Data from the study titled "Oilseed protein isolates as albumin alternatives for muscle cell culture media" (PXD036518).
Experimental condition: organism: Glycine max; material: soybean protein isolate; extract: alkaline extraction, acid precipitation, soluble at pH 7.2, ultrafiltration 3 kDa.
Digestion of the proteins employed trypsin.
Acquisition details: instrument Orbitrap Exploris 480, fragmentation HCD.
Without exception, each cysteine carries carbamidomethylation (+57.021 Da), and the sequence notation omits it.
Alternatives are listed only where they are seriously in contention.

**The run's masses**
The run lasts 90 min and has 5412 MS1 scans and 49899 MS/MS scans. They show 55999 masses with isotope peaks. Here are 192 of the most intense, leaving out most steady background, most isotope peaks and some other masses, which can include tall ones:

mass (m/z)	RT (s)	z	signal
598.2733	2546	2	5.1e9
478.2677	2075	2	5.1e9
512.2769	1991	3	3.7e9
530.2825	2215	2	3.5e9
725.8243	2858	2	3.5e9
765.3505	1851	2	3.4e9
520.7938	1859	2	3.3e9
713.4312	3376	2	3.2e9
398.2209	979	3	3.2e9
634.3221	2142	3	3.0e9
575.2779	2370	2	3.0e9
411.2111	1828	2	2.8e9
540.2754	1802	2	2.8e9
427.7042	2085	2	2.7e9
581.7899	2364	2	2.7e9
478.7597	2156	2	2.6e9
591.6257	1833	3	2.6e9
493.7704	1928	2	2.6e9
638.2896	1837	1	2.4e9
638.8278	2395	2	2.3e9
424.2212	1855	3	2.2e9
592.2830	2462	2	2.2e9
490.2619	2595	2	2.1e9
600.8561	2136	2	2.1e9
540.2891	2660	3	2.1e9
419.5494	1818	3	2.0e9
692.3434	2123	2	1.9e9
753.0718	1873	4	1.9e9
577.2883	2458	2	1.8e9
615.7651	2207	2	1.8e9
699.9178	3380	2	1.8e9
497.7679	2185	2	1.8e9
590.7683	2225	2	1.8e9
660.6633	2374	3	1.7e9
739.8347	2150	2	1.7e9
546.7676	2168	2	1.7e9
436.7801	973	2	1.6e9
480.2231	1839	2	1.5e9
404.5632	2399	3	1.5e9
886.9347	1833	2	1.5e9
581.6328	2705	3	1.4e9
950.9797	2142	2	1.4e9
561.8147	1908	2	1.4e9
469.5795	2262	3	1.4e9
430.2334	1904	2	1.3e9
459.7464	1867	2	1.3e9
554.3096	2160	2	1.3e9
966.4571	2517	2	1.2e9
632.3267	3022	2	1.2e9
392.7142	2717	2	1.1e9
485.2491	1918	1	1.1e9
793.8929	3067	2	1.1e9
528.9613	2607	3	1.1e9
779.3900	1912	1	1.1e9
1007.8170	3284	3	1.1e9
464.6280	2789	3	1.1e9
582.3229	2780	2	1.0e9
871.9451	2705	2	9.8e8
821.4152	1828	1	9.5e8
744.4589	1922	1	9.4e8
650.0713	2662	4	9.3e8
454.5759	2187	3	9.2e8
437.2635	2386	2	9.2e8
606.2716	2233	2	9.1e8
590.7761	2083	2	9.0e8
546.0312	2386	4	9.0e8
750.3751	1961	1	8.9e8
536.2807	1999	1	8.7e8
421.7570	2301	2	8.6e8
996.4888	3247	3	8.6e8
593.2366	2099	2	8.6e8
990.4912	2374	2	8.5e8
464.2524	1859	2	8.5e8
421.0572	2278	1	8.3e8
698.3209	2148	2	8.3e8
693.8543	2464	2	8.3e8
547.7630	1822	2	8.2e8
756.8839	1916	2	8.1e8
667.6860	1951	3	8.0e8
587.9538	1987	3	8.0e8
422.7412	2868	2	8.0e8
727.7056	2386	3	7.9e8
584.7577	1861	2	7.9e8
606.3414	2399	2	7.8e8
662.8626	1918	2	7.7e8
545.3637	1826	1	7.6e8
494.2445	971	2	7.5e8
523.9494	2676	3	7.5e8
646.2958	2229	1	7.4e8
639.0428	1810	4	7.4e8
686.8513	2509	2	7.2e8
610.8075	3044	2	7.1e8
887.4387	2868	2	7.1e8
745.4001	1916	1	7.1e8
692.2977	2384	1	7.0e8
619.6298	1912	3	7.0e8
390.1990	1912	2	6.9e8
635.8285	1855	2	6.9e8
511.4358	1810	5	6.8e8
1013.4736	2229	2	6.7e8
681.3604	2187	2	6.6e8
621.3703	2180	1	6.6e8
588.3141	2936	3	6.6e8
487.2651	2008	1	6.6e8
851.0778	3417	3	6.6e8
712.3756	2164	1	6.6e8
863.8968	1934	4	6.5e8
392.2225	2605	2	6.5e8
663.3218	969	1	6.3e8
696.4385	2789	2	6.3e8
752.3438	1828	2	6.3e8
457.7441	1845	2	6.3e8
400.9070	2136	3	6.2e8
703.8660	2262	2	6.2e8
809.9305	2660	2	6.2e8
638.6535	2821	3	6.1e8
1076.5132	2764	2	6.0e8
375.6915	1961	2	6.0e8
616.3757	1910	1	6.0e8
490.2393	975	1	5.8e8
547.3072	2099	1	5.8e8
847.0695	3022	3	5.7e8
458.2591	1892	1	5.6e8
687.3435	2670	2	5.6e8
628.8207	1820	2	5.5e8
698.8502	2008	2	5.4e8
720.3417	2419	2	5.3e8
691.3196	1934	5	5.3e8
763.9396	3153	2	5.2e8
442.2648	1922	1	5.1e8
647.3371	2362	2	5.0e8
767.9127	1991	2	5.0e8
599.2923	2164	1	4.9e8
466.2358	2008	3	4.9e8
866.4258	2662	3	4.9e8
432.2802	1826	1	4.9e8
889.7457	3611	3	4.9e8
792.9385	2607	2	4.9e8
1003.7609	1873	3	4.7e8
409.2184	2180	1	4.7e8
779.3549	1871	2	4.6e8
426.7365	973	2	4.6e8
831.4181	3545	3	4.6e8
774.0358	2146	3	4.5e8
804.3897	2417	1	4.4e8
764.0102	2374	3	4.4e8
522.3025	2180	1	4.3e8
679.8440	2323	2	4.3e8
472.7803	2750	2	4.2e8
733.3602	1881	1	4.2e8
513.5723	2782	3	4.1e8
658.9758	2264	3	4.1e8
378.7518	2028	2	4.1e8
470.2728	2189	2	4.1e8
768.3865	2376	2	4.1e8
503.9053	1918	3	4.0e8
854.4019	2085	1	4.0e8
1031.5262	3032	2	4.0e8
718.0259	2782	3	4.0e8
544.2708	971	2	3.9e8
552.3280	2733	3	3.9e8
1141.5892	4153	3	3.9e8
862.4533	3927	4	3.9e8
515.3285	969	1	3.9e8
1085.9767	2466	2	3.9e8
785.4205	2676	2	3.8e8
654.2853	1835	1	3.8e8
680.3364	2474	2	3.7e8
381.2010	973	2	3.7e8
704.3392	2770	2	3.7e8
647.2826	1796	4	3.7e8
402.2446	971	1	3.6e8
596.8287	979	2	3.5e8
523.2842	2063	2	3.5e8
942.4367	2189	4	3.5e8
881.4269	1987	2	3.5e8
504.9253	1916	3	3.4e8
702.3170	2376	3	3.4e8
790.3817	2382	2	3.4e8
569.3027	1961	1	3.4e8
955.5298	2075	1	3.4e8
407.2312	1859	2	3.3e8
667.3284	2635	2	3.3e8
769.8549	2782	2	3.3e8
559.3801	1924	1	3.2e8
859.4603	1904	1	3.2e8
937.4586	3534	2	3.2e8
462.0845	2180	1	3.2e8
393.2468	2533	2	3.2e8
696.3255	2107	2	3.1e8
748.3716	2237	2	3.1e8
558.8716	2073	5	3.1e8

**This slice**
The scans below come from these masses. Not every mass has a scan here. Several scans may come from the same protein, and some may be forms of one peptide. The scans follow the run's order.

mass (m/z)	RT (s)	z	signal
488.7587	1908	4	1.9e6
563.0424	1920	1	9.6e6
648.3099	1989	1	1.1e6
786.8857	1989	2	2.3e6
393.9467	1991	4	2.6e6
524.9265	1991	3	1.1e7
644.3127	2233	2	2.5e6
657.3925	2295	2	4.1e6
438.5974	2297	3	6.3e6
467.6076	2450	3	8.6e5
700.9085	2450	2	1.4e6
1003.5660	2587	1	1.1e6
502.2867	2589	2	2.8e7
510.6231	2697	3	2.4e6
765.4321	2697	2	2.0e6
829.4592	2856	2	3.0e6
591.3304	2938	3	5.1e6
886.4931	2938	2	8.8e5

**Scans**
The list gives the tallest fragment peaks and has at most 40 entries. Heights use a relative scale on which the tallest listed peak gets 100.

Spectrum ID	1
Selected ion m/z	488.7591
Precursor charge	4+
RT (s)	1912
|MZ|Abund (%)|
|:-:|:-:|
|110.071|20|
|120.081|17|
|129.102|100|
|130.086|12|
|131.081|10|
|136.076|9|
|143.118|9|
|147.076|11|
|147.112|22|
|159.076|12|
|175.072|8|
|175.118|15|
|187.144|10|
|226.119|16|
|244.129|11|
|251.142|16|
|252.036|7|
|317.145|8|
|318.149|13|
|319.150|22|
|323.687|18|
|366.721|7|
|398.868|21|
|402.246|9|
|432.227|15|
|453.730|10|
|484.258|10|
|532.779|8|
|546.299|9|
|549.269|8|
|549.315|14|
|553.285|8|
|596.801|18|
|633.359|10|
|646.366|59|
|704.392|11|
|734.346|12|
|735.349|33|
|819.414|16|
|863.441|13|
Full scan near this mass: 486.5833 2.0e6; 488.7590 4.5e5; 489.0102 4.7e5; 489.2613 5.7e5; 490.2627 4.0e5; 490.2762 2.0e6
Peak annotations: [(646.366, "y5"), (323.687, "y5++"), (596.801, "y10++"), (120.081, "imm F"), (175.118, "y1"), (549.315, "y4"), (147.076, "a2"), (484.258, "prec-H2O++++"), (402.246, "y3"), (546.299, "b5"), (553.285, "y9++"), (175.072, "b2")]
Candidate peptides: {"SSSRKTISSEDKPFNLR": 0.99}
Source protein: Beta-conglycinin alpha subunit 1 (CG-3, P0DO16) (or a close relative)

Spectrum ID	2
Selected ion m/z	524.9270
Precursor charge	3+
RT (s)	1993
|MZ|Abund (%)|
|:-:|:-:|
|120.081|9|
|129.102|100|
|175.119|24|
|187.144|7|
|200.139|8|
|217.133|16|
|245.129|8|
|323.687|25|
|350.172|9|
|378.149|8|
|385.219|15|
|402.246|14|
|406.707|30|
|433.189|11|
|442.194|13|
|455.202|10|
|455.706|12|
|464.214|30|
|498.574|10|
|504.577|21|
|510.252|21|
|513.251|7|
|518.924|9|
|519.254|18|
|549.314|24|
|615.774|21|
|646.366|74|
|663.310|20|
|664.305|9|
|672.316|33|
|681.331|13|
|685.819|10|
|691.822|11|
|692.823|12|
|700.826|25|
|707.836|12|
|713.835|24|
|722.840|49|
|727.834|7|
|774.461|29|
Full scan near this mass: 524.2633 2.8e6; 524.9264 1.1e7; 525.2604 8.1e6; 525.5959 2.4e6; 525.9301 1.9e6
Relative to scan 1, the neutral mass is about 379.25 Da lighter. Recurring here: that scan's y1, y3, y4, y5 and y5++.
Peak annotations: [(646.366, "y5"), (722.840, "y12++"), (672.316, "y11++"), (774.461, "y6"), (323.687, "y5++"), (175.119, "y1"), (713.835, "y12-H2O++"), (549.314, "y4"), (615.774, "y10++"), (663.310, "y11-H2O++"), (519.254, "prec-NH3+++"), (217.133, "int PF-CO"), (385.219, "y3-NH3"), (402.246, "y3"), (455.202, "b8-H2O++"), (518.924, "prec-H2O+++"), (120.081, "imm F"), (245.129, "int PF")]
Candidate peptides: {"KTISSEDKPFNLR + a calcium ion in place of two protons (+37.947 Da) (site open)": 0.90}
Source protein: Beta-conglycinin alpha subunit 1 (CG-3, P0DO16) (or a close relative)

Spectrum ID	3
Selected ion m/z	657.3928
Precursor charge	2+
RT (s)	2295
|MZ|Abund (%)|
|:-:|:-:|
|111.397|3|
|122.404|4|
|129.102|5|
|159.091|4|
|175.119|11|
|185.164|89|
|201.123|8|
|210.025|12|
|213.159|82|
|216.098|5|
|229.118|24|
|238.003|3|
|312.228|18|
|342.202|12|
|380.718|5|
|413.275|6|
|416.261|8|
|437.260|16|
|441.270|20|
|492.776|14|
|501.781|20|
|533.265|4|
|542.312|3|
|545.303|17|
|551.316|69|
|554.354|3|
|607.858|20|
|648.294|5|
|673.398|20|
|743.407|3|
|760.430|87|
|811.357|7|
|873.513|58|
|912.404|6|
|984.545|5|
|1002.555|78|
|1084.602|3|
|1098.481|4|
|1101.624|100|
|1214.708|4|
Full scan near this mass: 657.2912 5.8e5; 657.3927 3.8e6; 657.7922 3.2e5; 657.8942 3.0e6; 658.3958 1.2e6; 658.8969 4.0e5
Peak annotations: [(1101.624, "y9"), (185.164, "a2"), (760.430, "y6"), (213.159, "b2"), (1002.555, "y8"), (551.316, "y9++"), (873.513, "y7"), (229.118, "int VE"), (441.270, "b4"), (607.858, "y10++"), (501.781, "y8++"), (673.398, "y5"), (312.228, "b3"), (545.303, "y4"), (437.260, "y7++"), (492.776, "y8-H2O++"), (342.202, "int IVE"), (175.119, "y1"), (416.261, "y3"), (201.123, "int LS"), (413.275, "a4"), (380.718, "y6++"), (984.545, "y8-H2O"), (1214.708, "y10"), (1084.602, "y9-NH3"), (542.312, "y9-H2O++"), (554.354, "b5"), (743.407, "y6-NH3")]
Candidate peptides: {"VIVELSKEQIR": 0.50, "VIVEISKEQIR": 0.50}
Source protein: Beta-conglycinin alpha subunit 1 (CG-3, P0DO16) (or a close relative)

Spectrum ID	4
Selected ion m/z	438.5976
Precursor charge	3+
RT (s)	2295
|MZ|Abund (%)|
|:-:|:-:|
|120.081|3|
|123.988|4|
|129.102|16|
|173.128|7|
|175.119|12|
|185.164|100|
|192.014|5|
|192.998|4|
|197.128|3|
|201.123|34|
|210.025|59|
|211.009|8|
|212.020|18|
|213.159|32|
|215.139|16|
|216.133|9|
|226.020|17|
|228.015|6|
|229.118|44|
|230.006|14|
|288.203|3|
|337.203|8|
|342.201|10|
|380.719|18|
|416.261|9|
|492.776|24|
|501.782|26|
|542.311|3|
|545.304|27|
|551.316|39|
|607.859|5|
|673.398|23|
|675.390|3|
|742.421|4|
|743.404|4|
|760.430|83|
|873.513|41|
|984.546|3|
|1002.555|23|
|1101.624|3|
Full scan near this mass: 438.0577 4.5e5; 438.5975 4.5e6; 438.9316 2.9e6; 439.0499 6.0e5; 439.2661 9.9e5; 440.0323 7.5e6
Peak annotations: [(185.164, "a2"), (760.430, "y6"), (229.118, "int VE"), (873.513, "y7"), (551.316, "y9++"), (201.123, "int LS"), (213.159, "b2"), (545.304, "y4"), (501.782, "y8++"), (492.776, "y8-H2O++"), (1002.555, "y8"), (673.398, "y5"), (380.719, "y6++"), (175.119, "y1"), (342.201, "int IVE"), (416.261, "y3"), (216.133, "int SK"), (337.203, "y5++"), (173.128, "int LS-CO"), (607.859, "y10++"), (742.421, "y6-H2O"), (743.404, "y6-NH3"), (1101.624, "y9"), (288.203, "y2"), (984.546, "y8-H2O"), (542.311, "y9-H2O++")]
Candidate peptides: {"VIVELSKEQIR": 0.50, "VIVEISKEQIR": 0.50}
Source protein: Beta-conglycinin alpha subunit 1 (CG-3, P0DO16) (or a close relative)

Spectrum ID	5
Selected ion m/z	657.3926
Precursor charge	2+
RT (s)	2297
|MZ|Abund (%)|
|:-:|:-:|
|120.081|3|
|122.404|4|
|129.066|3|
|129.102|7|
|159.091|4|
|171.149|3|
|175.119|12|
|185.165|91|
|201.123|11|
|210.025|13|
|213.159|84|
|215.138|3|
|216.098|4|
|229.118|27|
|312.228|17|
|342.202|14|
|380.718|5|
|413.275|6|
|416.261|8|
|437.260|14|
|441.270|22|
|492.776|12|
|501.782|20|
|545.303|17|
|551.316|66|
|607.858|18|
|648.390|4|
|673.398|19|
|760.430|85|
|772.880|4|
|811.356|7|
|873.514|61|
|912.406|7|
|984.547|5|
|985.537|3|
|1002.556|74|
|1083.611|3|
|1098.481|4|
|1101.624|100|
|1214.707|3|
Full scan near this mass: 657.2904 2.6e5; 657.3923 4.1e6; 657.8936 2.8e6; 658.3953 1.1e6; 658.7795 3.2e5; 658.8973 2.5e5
Peak annotations: [(1101.624, "y9"), (185.165, "a2"), (760.430, "y6"), (213.159, "b2"), (1002.556, "y8"), (551.316, "y9++"), (873.514, "y7"), (229.118, "int VE"), (441.270, "b4"), (501.782, "y8++"), (673.398, "y5"), (607.858, "y10++"), (312.228, "b3"), (545.303, "y4"), (342.202, "int IVE"), (437.260, "y7++"), (175.119, "y1"), (492.776, "y8-H2O++"), (201.123, "int LS"), (416.261, "y3"), (413.275, "a4"), (380.718, "y6++"), (984.547, "y8-H2O"), (648.390, "prec-H2O++"), (1083.611, "y9-H2O"), (1214.707, "y10"), (985.537, "y8-NH3")]
Candidate peptides: {"VIVELSKEQIR": 0.50, "VIVEISKEQIR": 0.50}
Source protein: Beta-conglycinin alpha subunit 1 (CG-3, P0DO16) (or a close relative)

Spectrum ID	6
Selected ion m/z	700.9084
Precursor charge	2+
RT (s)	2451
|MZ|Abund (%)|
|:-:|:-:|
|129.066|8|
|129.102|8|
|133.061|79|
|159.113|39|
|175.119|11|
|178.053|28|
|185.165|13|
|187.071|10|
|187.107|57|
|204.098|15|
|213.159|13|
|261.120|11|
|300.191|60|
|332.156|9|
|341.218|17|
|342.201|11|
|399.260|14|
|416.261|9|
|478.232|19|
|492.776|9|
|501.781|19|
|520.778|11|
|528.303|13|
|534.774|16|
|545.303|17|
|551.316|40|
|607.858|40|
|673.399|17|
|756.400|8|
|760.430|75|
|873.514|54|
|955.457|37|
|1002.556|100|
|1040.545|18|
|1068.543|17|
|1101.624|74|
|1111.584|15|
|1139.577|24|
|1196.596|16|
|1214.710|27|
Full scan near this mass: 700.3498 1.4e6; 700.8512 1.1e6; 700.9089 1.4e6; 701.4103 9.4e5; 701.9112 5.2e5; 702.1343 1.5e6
Peak annotations: [(1002.556, "y8"), (760.430, "y6"), (1101.624, "y9"), (300.191, "b3"), (187.107, "b2"), (873.514, "y7"), (607.858, "y10++"), (551.316, "y9++"), (159.113, "a2"), (1214.710, "y10"), (501.781, "y8++"), (545.303, "y4"), (673.399, "y5"), (399.260, "b4"), (185.165, "int VI-CO"), (213.159, "int VI"), (528.303, "b5"), (175.119, "y1"), (342.201, "int IVE"), (416.261, "y3"), (492.776, "y8-H2O++")]
Candidate peptides: {"SVIVEISKEQIR": 0.99}
Source protein: Beta-conglycinin alpha subunit 1 (CG-3, P0DO16)

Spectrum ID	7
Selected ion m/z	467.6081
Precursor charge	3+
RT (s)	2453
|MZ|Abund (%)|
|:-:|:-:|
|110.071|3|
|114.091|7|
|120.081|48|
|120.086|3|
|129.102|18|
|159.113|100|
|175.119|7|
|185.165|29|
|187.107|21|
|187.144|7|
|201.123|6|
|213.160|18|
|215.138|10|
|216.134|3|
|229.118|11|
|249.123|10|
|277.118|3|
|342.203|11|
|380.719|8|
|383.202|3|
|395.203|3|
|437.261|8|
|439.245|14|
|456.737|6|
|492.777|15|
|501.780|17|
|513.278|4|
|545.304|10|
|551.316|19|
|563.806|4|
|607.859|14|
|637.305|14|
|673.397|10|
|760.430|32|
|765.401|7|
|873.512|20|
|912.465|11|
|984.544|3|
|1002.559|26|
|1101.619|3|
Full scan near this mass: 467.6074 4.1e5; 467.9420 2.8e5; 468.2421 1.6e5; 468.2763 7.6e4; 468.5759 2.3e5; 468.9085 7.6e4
The same neutral mass as scan 6, at another charge and at about the same time. The peaks in common include that scan's y5, y6, y7, y8, y8++, y9, y9++ and y10++.
Peak annotations: [(159.113, "a2"), (760.430, "y6"), (185.165, "int VI-CO"), (1002.559, "y8"), (187.107, "b2"), (873.512, "y7"), (551.316, "y9++"), (213.160, "int VI"), (501.780, "y8++"), (492.777, "y8-H2O++"), (607.859, "y10++"), (229.118, "int VE"), (342.203, "int IVE"), (545.304, "y4"), (673.397, "y5"), (380.719, "y6++"), (437.261, "y7++"), (175.119, "y1"), (201.123, "int IS"), (984.544, "y8-H2O"), (216.134, "int SK"), (1101.619, "y9")]
Candidate peptides: {"SVIVEISKEQIR": 0.99}
Source protein: Beta-conglycinin alpha subunit 1 (CG-3, P0DO16)

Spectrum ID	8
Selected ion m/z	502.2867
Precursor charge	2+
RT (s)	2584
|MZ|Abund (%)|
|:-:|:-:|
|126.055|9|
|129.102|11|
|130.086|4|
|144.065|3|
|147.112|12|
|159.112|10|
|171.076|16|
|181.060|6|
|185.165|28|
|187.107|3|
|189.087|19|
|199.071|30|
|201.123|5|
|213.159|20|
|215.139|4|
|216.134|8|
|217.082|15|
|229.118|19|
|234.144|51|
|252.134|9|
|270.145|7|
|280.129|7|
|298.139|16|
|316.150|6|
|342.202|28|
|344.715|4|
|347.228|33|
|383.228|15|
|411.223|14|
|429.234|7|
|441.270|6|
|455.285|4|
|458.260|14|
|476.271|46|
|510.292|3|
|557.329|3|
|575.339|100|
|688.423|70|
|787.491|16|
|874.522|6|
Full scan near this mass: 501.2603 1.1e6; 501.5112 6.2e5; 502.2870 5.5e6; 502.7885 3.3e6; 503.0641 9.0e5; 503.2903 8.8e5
Peak annotations: [(575.339, "y5"), (688.423, "y6"), (234.144, "y2"), (476.271, "y4"), (347.228, "y3"), (199.071, "b2-H2O"), (185.165, "int VI-CO"), (342.202, "int IVE"), (213.159, "int VI"), (229.118, "int VE"), (189.087, "a2"), (298.139, "b3-H2O"), (787.491, "y7"), (217.082, "b2"), (458.260, "y4-H2O"), (411.223, "b4-H2O"), (147.112, "y1"), (129.102, "y1-H2O"), (159.112, "int SV-CO"), (216.134, "y2-H2O"), (429.234, "b4"), (441.270, "int VIVE"), (316.150, "b3"), (874.522, "y8"), (201.123, "int IS"), (130.086, "y1-NH3"), (455.285, "int IVEI"), (344.715, "y6++"), (187.107, "int SV"), (510.292, "b5-H2O"), (557.329, "y5-H2O")]
Candidate peptides: {"ESVIVEISK": 0.99}
Source protein: Beta-conglycinin alpha subunit 1 (CG-3, P0DO16) (or a close relative)

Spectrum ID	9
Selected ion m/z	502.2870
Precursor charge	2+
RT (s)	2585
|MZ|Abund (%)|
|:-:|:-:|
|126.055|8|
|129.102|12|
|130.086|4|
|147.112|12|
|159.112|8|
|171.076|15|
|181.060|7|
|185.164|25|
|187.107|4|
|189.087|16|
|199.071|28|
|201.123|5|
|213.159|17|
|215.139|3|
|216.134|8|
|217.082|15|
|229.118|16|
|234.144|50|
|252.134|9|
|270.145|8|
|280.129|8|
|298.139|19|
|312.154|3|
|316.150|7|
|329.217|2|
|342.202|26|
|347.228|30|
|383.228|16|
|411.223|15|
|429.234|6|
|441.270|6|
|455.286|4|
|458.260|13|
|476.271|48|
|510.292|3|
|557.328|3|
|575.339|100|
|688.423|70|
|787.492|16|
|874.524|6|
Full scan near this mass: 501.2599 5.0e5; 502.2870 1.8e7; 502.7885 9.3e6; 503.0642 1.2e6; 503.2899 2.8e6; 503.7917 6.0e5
The same precursor as scan 8 and at about the same time. Recurring here: that scan's y1, y2, y3, y4, y5, y6, y7 and y8.
Peak annotations: [(575.339, "y5"), (688.423, "y6"), (234.144, "y2"), (476.271, "y4"), (347.228, "y3"), (199.071, "b2-H2O"), (342.202, "int IVE"), (185.164, "int VI-CO"), (298.139, "b3-H2O"), (213.159, "int VI"), (229.118, "int VE"), (189.087, "a2"), (787.492, "y7"), (411.223, "b4-H2O"), (217.082, "b2"), (458.260, "y4-H2O"), (147.112, "y1"), (129.102, "y1-H2O"), (159.112, "int SV-CO"), (216.134, "y2-H2O"), (316.150, "b3"), (441.270, "int VIVE"), (874.524, "y8"), (429.234, "b4"), (201.123, "int IS"), (455.286, "int IVEI"), (187.107, "int SV"), (130.086, "y1-NH3"), (557.328, "y5-H2O"), (510.292, "b5-H2O"), (329.217, "y3-H2O")]
Candidate peptides: {"ESVIVEISK": 0.99}
Source protein: Beta-conglycinin alpha subunit 1 (CG-3, P0DO16) (or a close relative)

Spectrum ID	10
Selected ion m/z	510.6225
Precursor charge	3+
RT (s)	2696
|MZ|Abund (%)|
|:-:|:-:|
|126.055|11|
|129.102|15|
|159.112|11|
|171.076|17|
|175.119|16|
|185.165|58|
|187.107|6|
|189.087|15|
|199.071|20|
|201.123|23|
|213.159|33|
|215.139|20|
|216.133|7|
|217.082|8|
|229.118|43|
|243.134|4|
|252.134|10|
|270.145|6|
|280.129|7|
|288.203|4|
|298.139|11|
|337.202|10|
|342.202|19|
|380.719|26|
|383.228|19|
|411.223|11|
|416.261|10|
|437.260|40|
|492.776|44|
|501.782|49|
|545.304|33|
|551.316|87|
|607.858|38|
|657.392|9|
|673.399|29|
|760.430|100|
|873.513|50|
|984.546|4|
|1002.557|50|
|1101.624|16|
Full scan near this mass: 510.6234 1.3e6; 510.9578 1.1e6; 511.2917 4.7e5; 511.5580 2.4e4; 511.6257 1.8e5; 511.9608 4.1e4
Against scan 7, this peptide measures about 129.04 Da heavier. Recurring here: scan 7's y6++, y7, y7++, y8, y8++, y9, y9++ and y10++.
Peak annotations: [(760.430, "y6"), (551.316, "y9++"), (185.165, "int VI-CO"), (873.513, "y7"), (1002.557, "y8"), (501.782, "y8++"), (492.776, "y8-H2O++"), (229.118, "int VE"), (437.260, "y7++"), (607.858, "y10++"), (545.304, "y4"), (213.159, "int VI"), (673.399, "y5"), (380.719, "y6++"), (201.123, "int IS"), (215.139, "int EI-CO"), (199.071, "b2-H2O"), (342.202, "int IVE"), (175.119, "y1"), (1101.624, "y9"), (189.087, "a2"), (159.112, "int SV-CO"), (298.139, "b3-H2O"), (411.223, "b4-H2O"), (416.261, "y3"), (337.202, "y5++"), (657.392, "y11++"), (217.082, "b2"), (216.133, "int SK"), (187.107, "int SV"), (243.134, "int EI"), (288.203, "y2"), (984.546, "y8-H2O")]
Candidate peptides: {"ESVIVEISKEQIR": 0.99}
Source protein: Beta-conglycinin alpha subunit 1 (CG-3, P0DO16)

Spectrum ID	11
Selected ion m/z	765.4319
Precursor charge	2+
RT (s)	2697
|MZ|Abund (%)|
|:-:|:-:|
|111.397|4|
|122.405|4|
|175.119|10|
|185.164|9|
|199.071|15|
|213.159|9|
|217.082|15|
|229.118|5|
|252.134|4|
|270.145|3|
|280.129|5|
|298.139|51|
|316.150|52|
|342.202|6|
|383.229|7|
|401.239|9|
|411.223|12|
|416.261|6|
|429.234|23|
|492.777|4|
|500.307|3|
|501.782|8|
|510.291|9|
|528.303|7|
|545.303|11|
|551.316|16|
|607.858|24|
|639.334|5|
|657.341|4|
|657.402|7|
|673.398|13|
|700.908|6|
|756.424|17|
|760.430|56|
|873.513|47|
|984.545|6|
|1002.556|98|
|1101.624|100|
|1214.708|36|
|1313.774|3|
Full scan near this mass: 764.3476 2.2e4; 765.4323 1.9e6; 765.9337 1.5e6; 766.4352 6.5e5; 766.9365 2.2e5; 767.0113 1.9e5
The same neutral mass as scan 10, at another charge and at about the same time. Shared peaks include scan 10's y5, y6, y7, y8, y8++, y9, y9++ and y10++.
Peak annotations: [(1101.624, "y9"), (1002.556, "y8"), (760.430, "y6"), (316.150, "b3"), (298.139, "b3-H2O"), (873.513, "y7"), (1214.708, "y10"), (607.858, "y10++"), (429.234, "b4"), (756.424, "prec-H2O++"), (551.316, "y9++"), (217.082, "b2"), (199.071, "b2-H2O"), (673.398, "y5"), (411.223, "b4-H2O"), (545.303, "y4"), (175.119, "y1"), (401.239, "a4"), (510.291, "b5-H2O"), (213.159, "int VI"), (185.164, "int VI-CO"), (501.782, "y8++"), (528.303, "b5"), (342.202, "int IVE"), (700.908, "y12++"), (416.261, "y3"), (984.545, "y8-H2O"), (639.334, "b6-H2O"), (229.118, "int VE"), (492.777, "y8-H2O++"), (657.341, "b6"), (1313.774, "y11"), (500.307, "a5")]
Candidate peptides: {"ESVIVEISKEQIR": 0.99}
Source protein: Beta-conglycinin alpha subunit 1 (CG-3, P0DO16)

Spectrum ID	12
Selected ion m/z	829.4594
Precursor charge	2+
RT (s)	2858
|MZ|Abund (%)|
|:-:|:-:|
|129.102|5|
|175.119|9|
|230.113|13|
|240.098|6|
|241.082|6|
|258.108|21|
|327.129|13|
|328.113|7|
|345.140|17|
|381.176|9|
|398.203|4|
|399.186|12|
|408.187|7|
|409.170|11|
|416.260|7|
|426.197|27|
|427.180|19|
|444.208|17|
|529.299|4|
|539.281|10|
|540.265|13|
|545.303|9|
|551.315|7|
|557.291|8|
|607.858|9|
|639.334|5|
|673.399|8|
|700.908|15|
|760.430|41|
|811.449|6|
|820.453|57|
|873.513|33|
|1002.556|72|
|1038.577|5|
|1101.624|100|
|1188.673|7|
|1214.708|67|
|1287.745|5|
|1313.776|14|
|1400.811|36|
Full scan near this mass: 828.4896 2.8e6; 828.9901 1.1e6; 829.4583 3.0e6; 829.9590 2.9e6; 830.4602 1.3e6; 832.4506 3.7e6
Against scan 11, the neutral mass is about 128.05 Da heavier. Recurring here: scan 11's y7, y8, y9, y9++, y10, y10++, y11 and y12++. Shifted by that mass: that scan's b2 to 345.140 (b3 here), b3 to 444.208 (b4 here), b4 to 557.291 (b5 here).
Peak annotations: [(1101.624, "y9"), (1002.556, "y8"), (1214.708, "y10"), (820.453, "prec-H2O++"), (760.430, "y6"), (1400.811, "y12"), (873.513, "y7"), (426.197, "b4-H2O"), (258.108, "b2"), (427.180, "b4-NH3"), (345.140, "b3"), (444.208, "b4"), (700.908, "y12++"), (1313.776, "y11"), (327.129, "b3-H2O"), (540.265, "b5-NH3"), (230.113, "a2"), (539.281, "b5-H2O"), (545.303, "y4"), (607.858, "y10++"), (175.119, "y1"), (557.291, "b5"), (673.399, "y5"), (328.113, "b3-NH3"), (551.315, "y9++"), (416.260, "y3"), (241.082, "b2-NH3"), (240.098, "b2-H2O"), (639.334, "b6-NH3"), (529.299, "a5")]
Candidate peptides: {"QESVIVEISKEQIR": 0.99}
Source protein: Beta-conglycinin alpha subunit 1 (CG-3, P0DO16)

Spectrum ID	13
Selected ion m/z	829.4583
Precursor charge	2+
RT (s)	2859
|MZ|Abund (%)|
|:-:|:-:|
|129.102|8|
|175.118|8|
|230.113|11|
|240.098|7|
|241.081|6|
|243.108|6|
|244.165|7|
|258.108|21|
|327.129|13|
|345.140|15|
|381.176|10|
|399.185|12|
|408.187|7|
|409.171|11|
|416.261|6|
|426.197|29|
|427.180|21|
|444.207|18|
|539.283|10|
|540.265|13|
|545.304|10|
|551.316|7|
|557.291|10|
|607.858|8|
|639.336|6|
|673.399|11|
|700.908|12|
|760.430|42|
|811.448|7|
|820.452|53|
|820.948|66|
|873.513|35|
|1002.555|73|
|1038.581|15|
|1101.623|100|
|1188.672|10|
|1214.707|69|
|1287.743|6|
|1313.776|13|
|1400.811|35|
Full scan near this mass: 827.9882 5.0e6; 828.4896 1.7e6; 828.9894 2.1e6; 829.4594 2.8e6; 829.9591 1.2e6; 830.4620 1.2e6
The same precursor as scan 12 and at about the same time. Recurring here: scan 12's y8, y9, y9++, y10, y10++, y11, y12 and y12++.
Peak annotations: [(1101.623, "y9"), (1002.555, "y8"), (1214.707, "y10"), (820.948, "prec-NH3++"), (820.452, "prec-H2O++"), (760.430, "y6"), (1400.811, "y12"), (873.513, "y7"), (426.197, "b4-H2O"), (258.108, "b2"), (427.180, "b4-NH3"), (444.207, "b4"), (345.140, "b3"), (540.265, "b5-NH3"), (1313.776, "y11"), (327.129, "b3-H2O"), (700.908, "y12++"), (230.113, "a2"), (673.399, "y5"), (545.304, "y4"), (539.283, "b5-H2O"), (557.291, "b5"), (607.858, "y10++"), (175.118, "y1"), (551.316, "y9++"), (240.098, "b2-H2O"), (416.261, "y3"), (639.336, "b6-NH3"), (241.081, "b2-NH3")]
Candidate peptides: {"QESVIVEISKEQIR": 0.99}
Source protein: Beta-conglycinin alpha subunit 1 (CG-3, P0DO16)

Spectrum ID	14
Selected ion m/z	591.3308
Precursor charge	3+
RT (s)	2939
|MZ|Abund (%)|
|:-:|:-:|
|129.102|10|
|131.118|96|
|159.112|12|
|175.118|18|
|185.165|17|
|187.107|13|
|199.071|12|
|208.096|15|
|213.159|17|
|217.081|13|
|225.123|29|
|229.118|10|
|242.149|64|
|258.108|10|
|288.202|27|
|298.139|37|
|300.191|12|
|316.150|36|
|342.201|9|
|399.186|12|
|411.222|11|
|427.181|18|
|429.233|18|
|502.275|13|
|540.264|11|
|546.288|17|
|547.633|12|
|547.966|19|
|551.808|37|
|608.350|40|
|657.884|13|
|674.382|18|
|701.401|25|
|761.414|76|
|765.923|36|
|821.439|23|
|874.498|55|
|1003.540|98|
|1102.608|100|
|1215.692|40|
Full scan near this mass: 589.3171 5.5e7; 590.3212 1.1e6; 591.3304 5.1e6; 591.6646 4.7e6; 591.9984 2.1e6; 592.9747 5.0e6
Against scan 12, the neutral mass is about 114.07 Da heavier. The peaks in common include that scan's y1. Moved by the same mass, divided by the ion's charge: that scan's y6 to 874.498 (y7 here), y9 to 1215.692 (y10 here), y9++ to 608.350 (y10++ here).
Peak annotations: [(1102.608, "y9"), (1003.540, "y8"), (761.414, "y6"), (242.149, "b2"), (874.498, "y7"), (1215.692, "y10"), (608.350, "y10++"), (298.139, "int ESV-H2O"), (551.808, "y9++"), (316.150, "int ESV"), (765.923, "y13++"), (225.123, "b2-NH3"), (288.202, "y2"), (701.401, "y12++"), (821.439, "y14-NH3++"), (175.118, "y1"), (674.382, "y5"), (429.233, "int ESVI"), (546.288, "y4"), (213.159, "int VI"), (185.165, "int VI-CO"), (657.884, "y11++"), (502.275, "y8++"), (217.081, "int ES"), (187.107, "int SV"), (159.112, "int SV-CO"), (300.191, "int SVI"), (199.071, "int ES-H2O"), (540.264, "b5-NH3"), (258.108, "int QE"), (229.118, "int VE"), (342.201, "int IVE")]
Candidate peptides: {"LQESVIVEISKEQ[Deamidated]IR": 0.98}
Source protein: Beta-conglycinin alpha subunit 1 (CG-3, P0DO16)

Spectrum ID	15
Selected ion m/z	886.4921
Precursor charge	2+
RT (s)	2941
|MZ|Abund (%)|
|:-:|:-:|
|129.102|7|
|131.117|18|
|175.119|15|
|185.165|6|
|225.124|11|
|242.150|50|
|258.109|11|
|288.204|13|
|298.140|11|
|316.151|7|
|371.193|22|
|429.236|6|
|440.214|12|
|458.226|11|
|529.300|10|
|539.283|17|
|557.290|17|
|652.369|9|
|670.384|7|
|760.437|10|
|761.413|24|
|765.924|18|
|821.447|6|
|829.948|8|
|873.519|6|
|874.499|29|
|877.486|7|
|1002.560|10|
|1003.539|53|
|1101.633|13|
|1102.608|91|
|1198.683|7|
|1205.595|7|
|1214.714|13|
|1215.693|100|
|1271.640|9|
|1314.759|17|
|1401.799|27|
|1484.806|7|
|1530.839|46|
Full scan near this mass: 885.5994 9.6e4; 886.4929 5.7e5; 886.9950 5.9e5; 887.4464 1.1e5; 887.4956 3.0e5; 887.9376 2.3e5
Same neutral mass as scan 14, at another charge and at about the same time. Recurring here: that scan's y1, y2, y6, y7, y8, y9, y10 and y13++.
Peak annotations: [(1215.693, "y10"), (1102.608, "y9"), (1003.539, "y8"), (242.150, "b2"), (1530.839, "y13"), (874.499, "y7"), (1401.799, "y12"), (761.413, "y6"), (371.193, "b3"), (765.924, "y13++"), (1314.759, "y11"), (557.290, "b5"), (539.283, "b5-H2O"), (175.119, "y1"), (288.204, "y2"), (440.214, "b4-H2O"), (458.226, "b4"), (258.109, "int QE"), (298.140, "int ESV-H2O"), (225.124, "b2-NH3"), (529.300, "a5"), (652.369, "b6-H2O"), (829.948, "y14++"), (316.151, "int ESV"), (670.384, "b6"), (877.486, "prec-H2O++"), (1198.683, "y10-NH3"), (1484.806, "b13"), (429.236, "y7-NH3++"), (821.447, "y14-NH3++")]
Candidate peptides: {"LQESVIVEISKEQ[Deamidated]IR": 0.95}
Source protein: Beta-conglycinin alpha subunit 1 (CG-3, P0DO16)

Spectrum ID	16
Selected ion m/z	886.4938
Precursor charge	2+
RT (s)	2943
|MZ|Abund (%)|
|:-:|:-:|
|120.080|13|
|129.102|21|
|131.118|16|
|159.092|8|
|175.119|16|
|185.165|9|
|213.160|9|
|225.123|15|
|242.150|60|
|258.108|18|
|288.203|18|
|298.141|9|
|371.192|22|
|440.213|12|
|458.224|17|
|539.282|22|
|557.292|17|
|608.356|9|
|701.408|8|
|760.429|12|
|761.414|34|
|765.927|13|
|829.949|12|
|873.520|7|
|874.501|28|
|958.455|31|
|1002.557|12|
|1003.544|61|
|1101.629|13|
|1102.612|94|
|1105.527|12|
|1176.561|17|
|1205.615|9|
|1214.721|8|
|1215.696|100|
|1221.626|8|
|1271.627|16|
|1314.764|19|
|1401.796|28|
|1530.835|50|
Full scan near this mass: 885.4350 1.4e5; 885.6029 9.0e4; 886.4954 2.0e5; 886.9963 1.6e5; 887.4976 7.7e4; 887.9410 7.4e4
The same neutral mass as scan 14, in a different charge state and at about the same time. Recurring here: that scan's y6, y7, y8, y9, y10, y10++, y12++ and y13++.
Peak annotations: [(1215.696, "y10"), (1102.612, "y9"), (1003.544, "y8"), (242.150, "b2"), (1530.835, "y13"), (761.414, "y6"), (1401.796, "y12"), (874.501, "y7"), (371.192, "b3"), (539.282, "b5-H2O"), (1314.764, "y11"), (288.203, "y2"), (258.108, "int QE"), (557.292, "b5"), (458.224, "b4"), (175.119, "y1"), (225.123, "b2-NH3"), (765.927, "y13++"), (440.213, "b4-H2O"), (829.949, "y14++"), (213.160, "int VI"), (185.165, "int VI-CO"), (608.356, "y10++"), (701.408, "y12++")]
Candidate peptides: {"LQESVIVEISKEQ[Deamidated]IR": 0.95}
Source protein: Beta-conglycinin alpha subunit 1 (CG-3, P0DO16)

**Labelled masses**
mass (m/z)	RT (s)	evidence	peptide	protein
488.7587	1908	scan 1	SSSRKTISSEDKPFNLR	CG-3 (or a close relative)
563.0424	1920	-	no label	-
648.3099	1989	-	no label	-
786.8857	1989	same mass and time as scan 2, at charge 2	KTISSEDKPFNLR, carrying a calcium ion in place of two protons (+37.947 Da) at an undetermined site	CG-3 (or a close relative)
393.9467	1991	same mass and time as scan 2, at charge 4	KTISSEDKPFNLR with a calcium ion in place of two protons (+37.947 Da) (unlocalised)	CG-3 (or a close relative)
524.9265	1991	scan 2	KTISSEDKPFNLR plus a calcium ion in place of two protons (+37.947 Da), site not determined	CG-3 (or a close relative)
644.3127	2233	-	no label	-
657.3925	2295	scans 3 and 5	VIVELSKEQIR (I or L uncertain)	CG-3 (or a close relative)
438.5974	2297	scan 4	VIVELSKEQIR (I or L uncertain)	CG-3 (or a close relative)
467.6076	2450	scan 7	SVIVEISKEQIR	CG-3
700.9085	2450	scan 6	SVIVEISKEQIR	CG-3
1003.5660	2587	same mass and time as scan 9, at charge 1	ESVIVEISK	CG-3 (or a close relative)
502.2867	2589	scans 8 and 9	ESVIVEISK	CG-3 (or a close relative)
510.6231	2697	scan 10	ESVIVEISKEQIR	CG-3
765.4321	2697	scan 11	ESVIVEISKEQIR	CG-3
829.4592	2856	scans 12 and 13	QESVIVEISKEQIR	CG-3
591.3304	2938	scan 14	LQESVIVEISKEQ[Deamidated]IR	CG-3
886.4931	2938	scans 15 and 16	LQESVIVEISKEQ[Deamidated]IR	CG-3

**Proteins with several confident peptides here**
- Scans 1, 2, 3, 4, 5, 6, 7, 8, 9, 10, 11, 12, 13, 14, 15 and 16: 8 peptides of Beta-conglycinin alpha subunit 1 (CG-3, P0DO16). These scans cover residues 371-385 and 393-409 of its 605 residues. 4 of the peptides could also come from a close relative.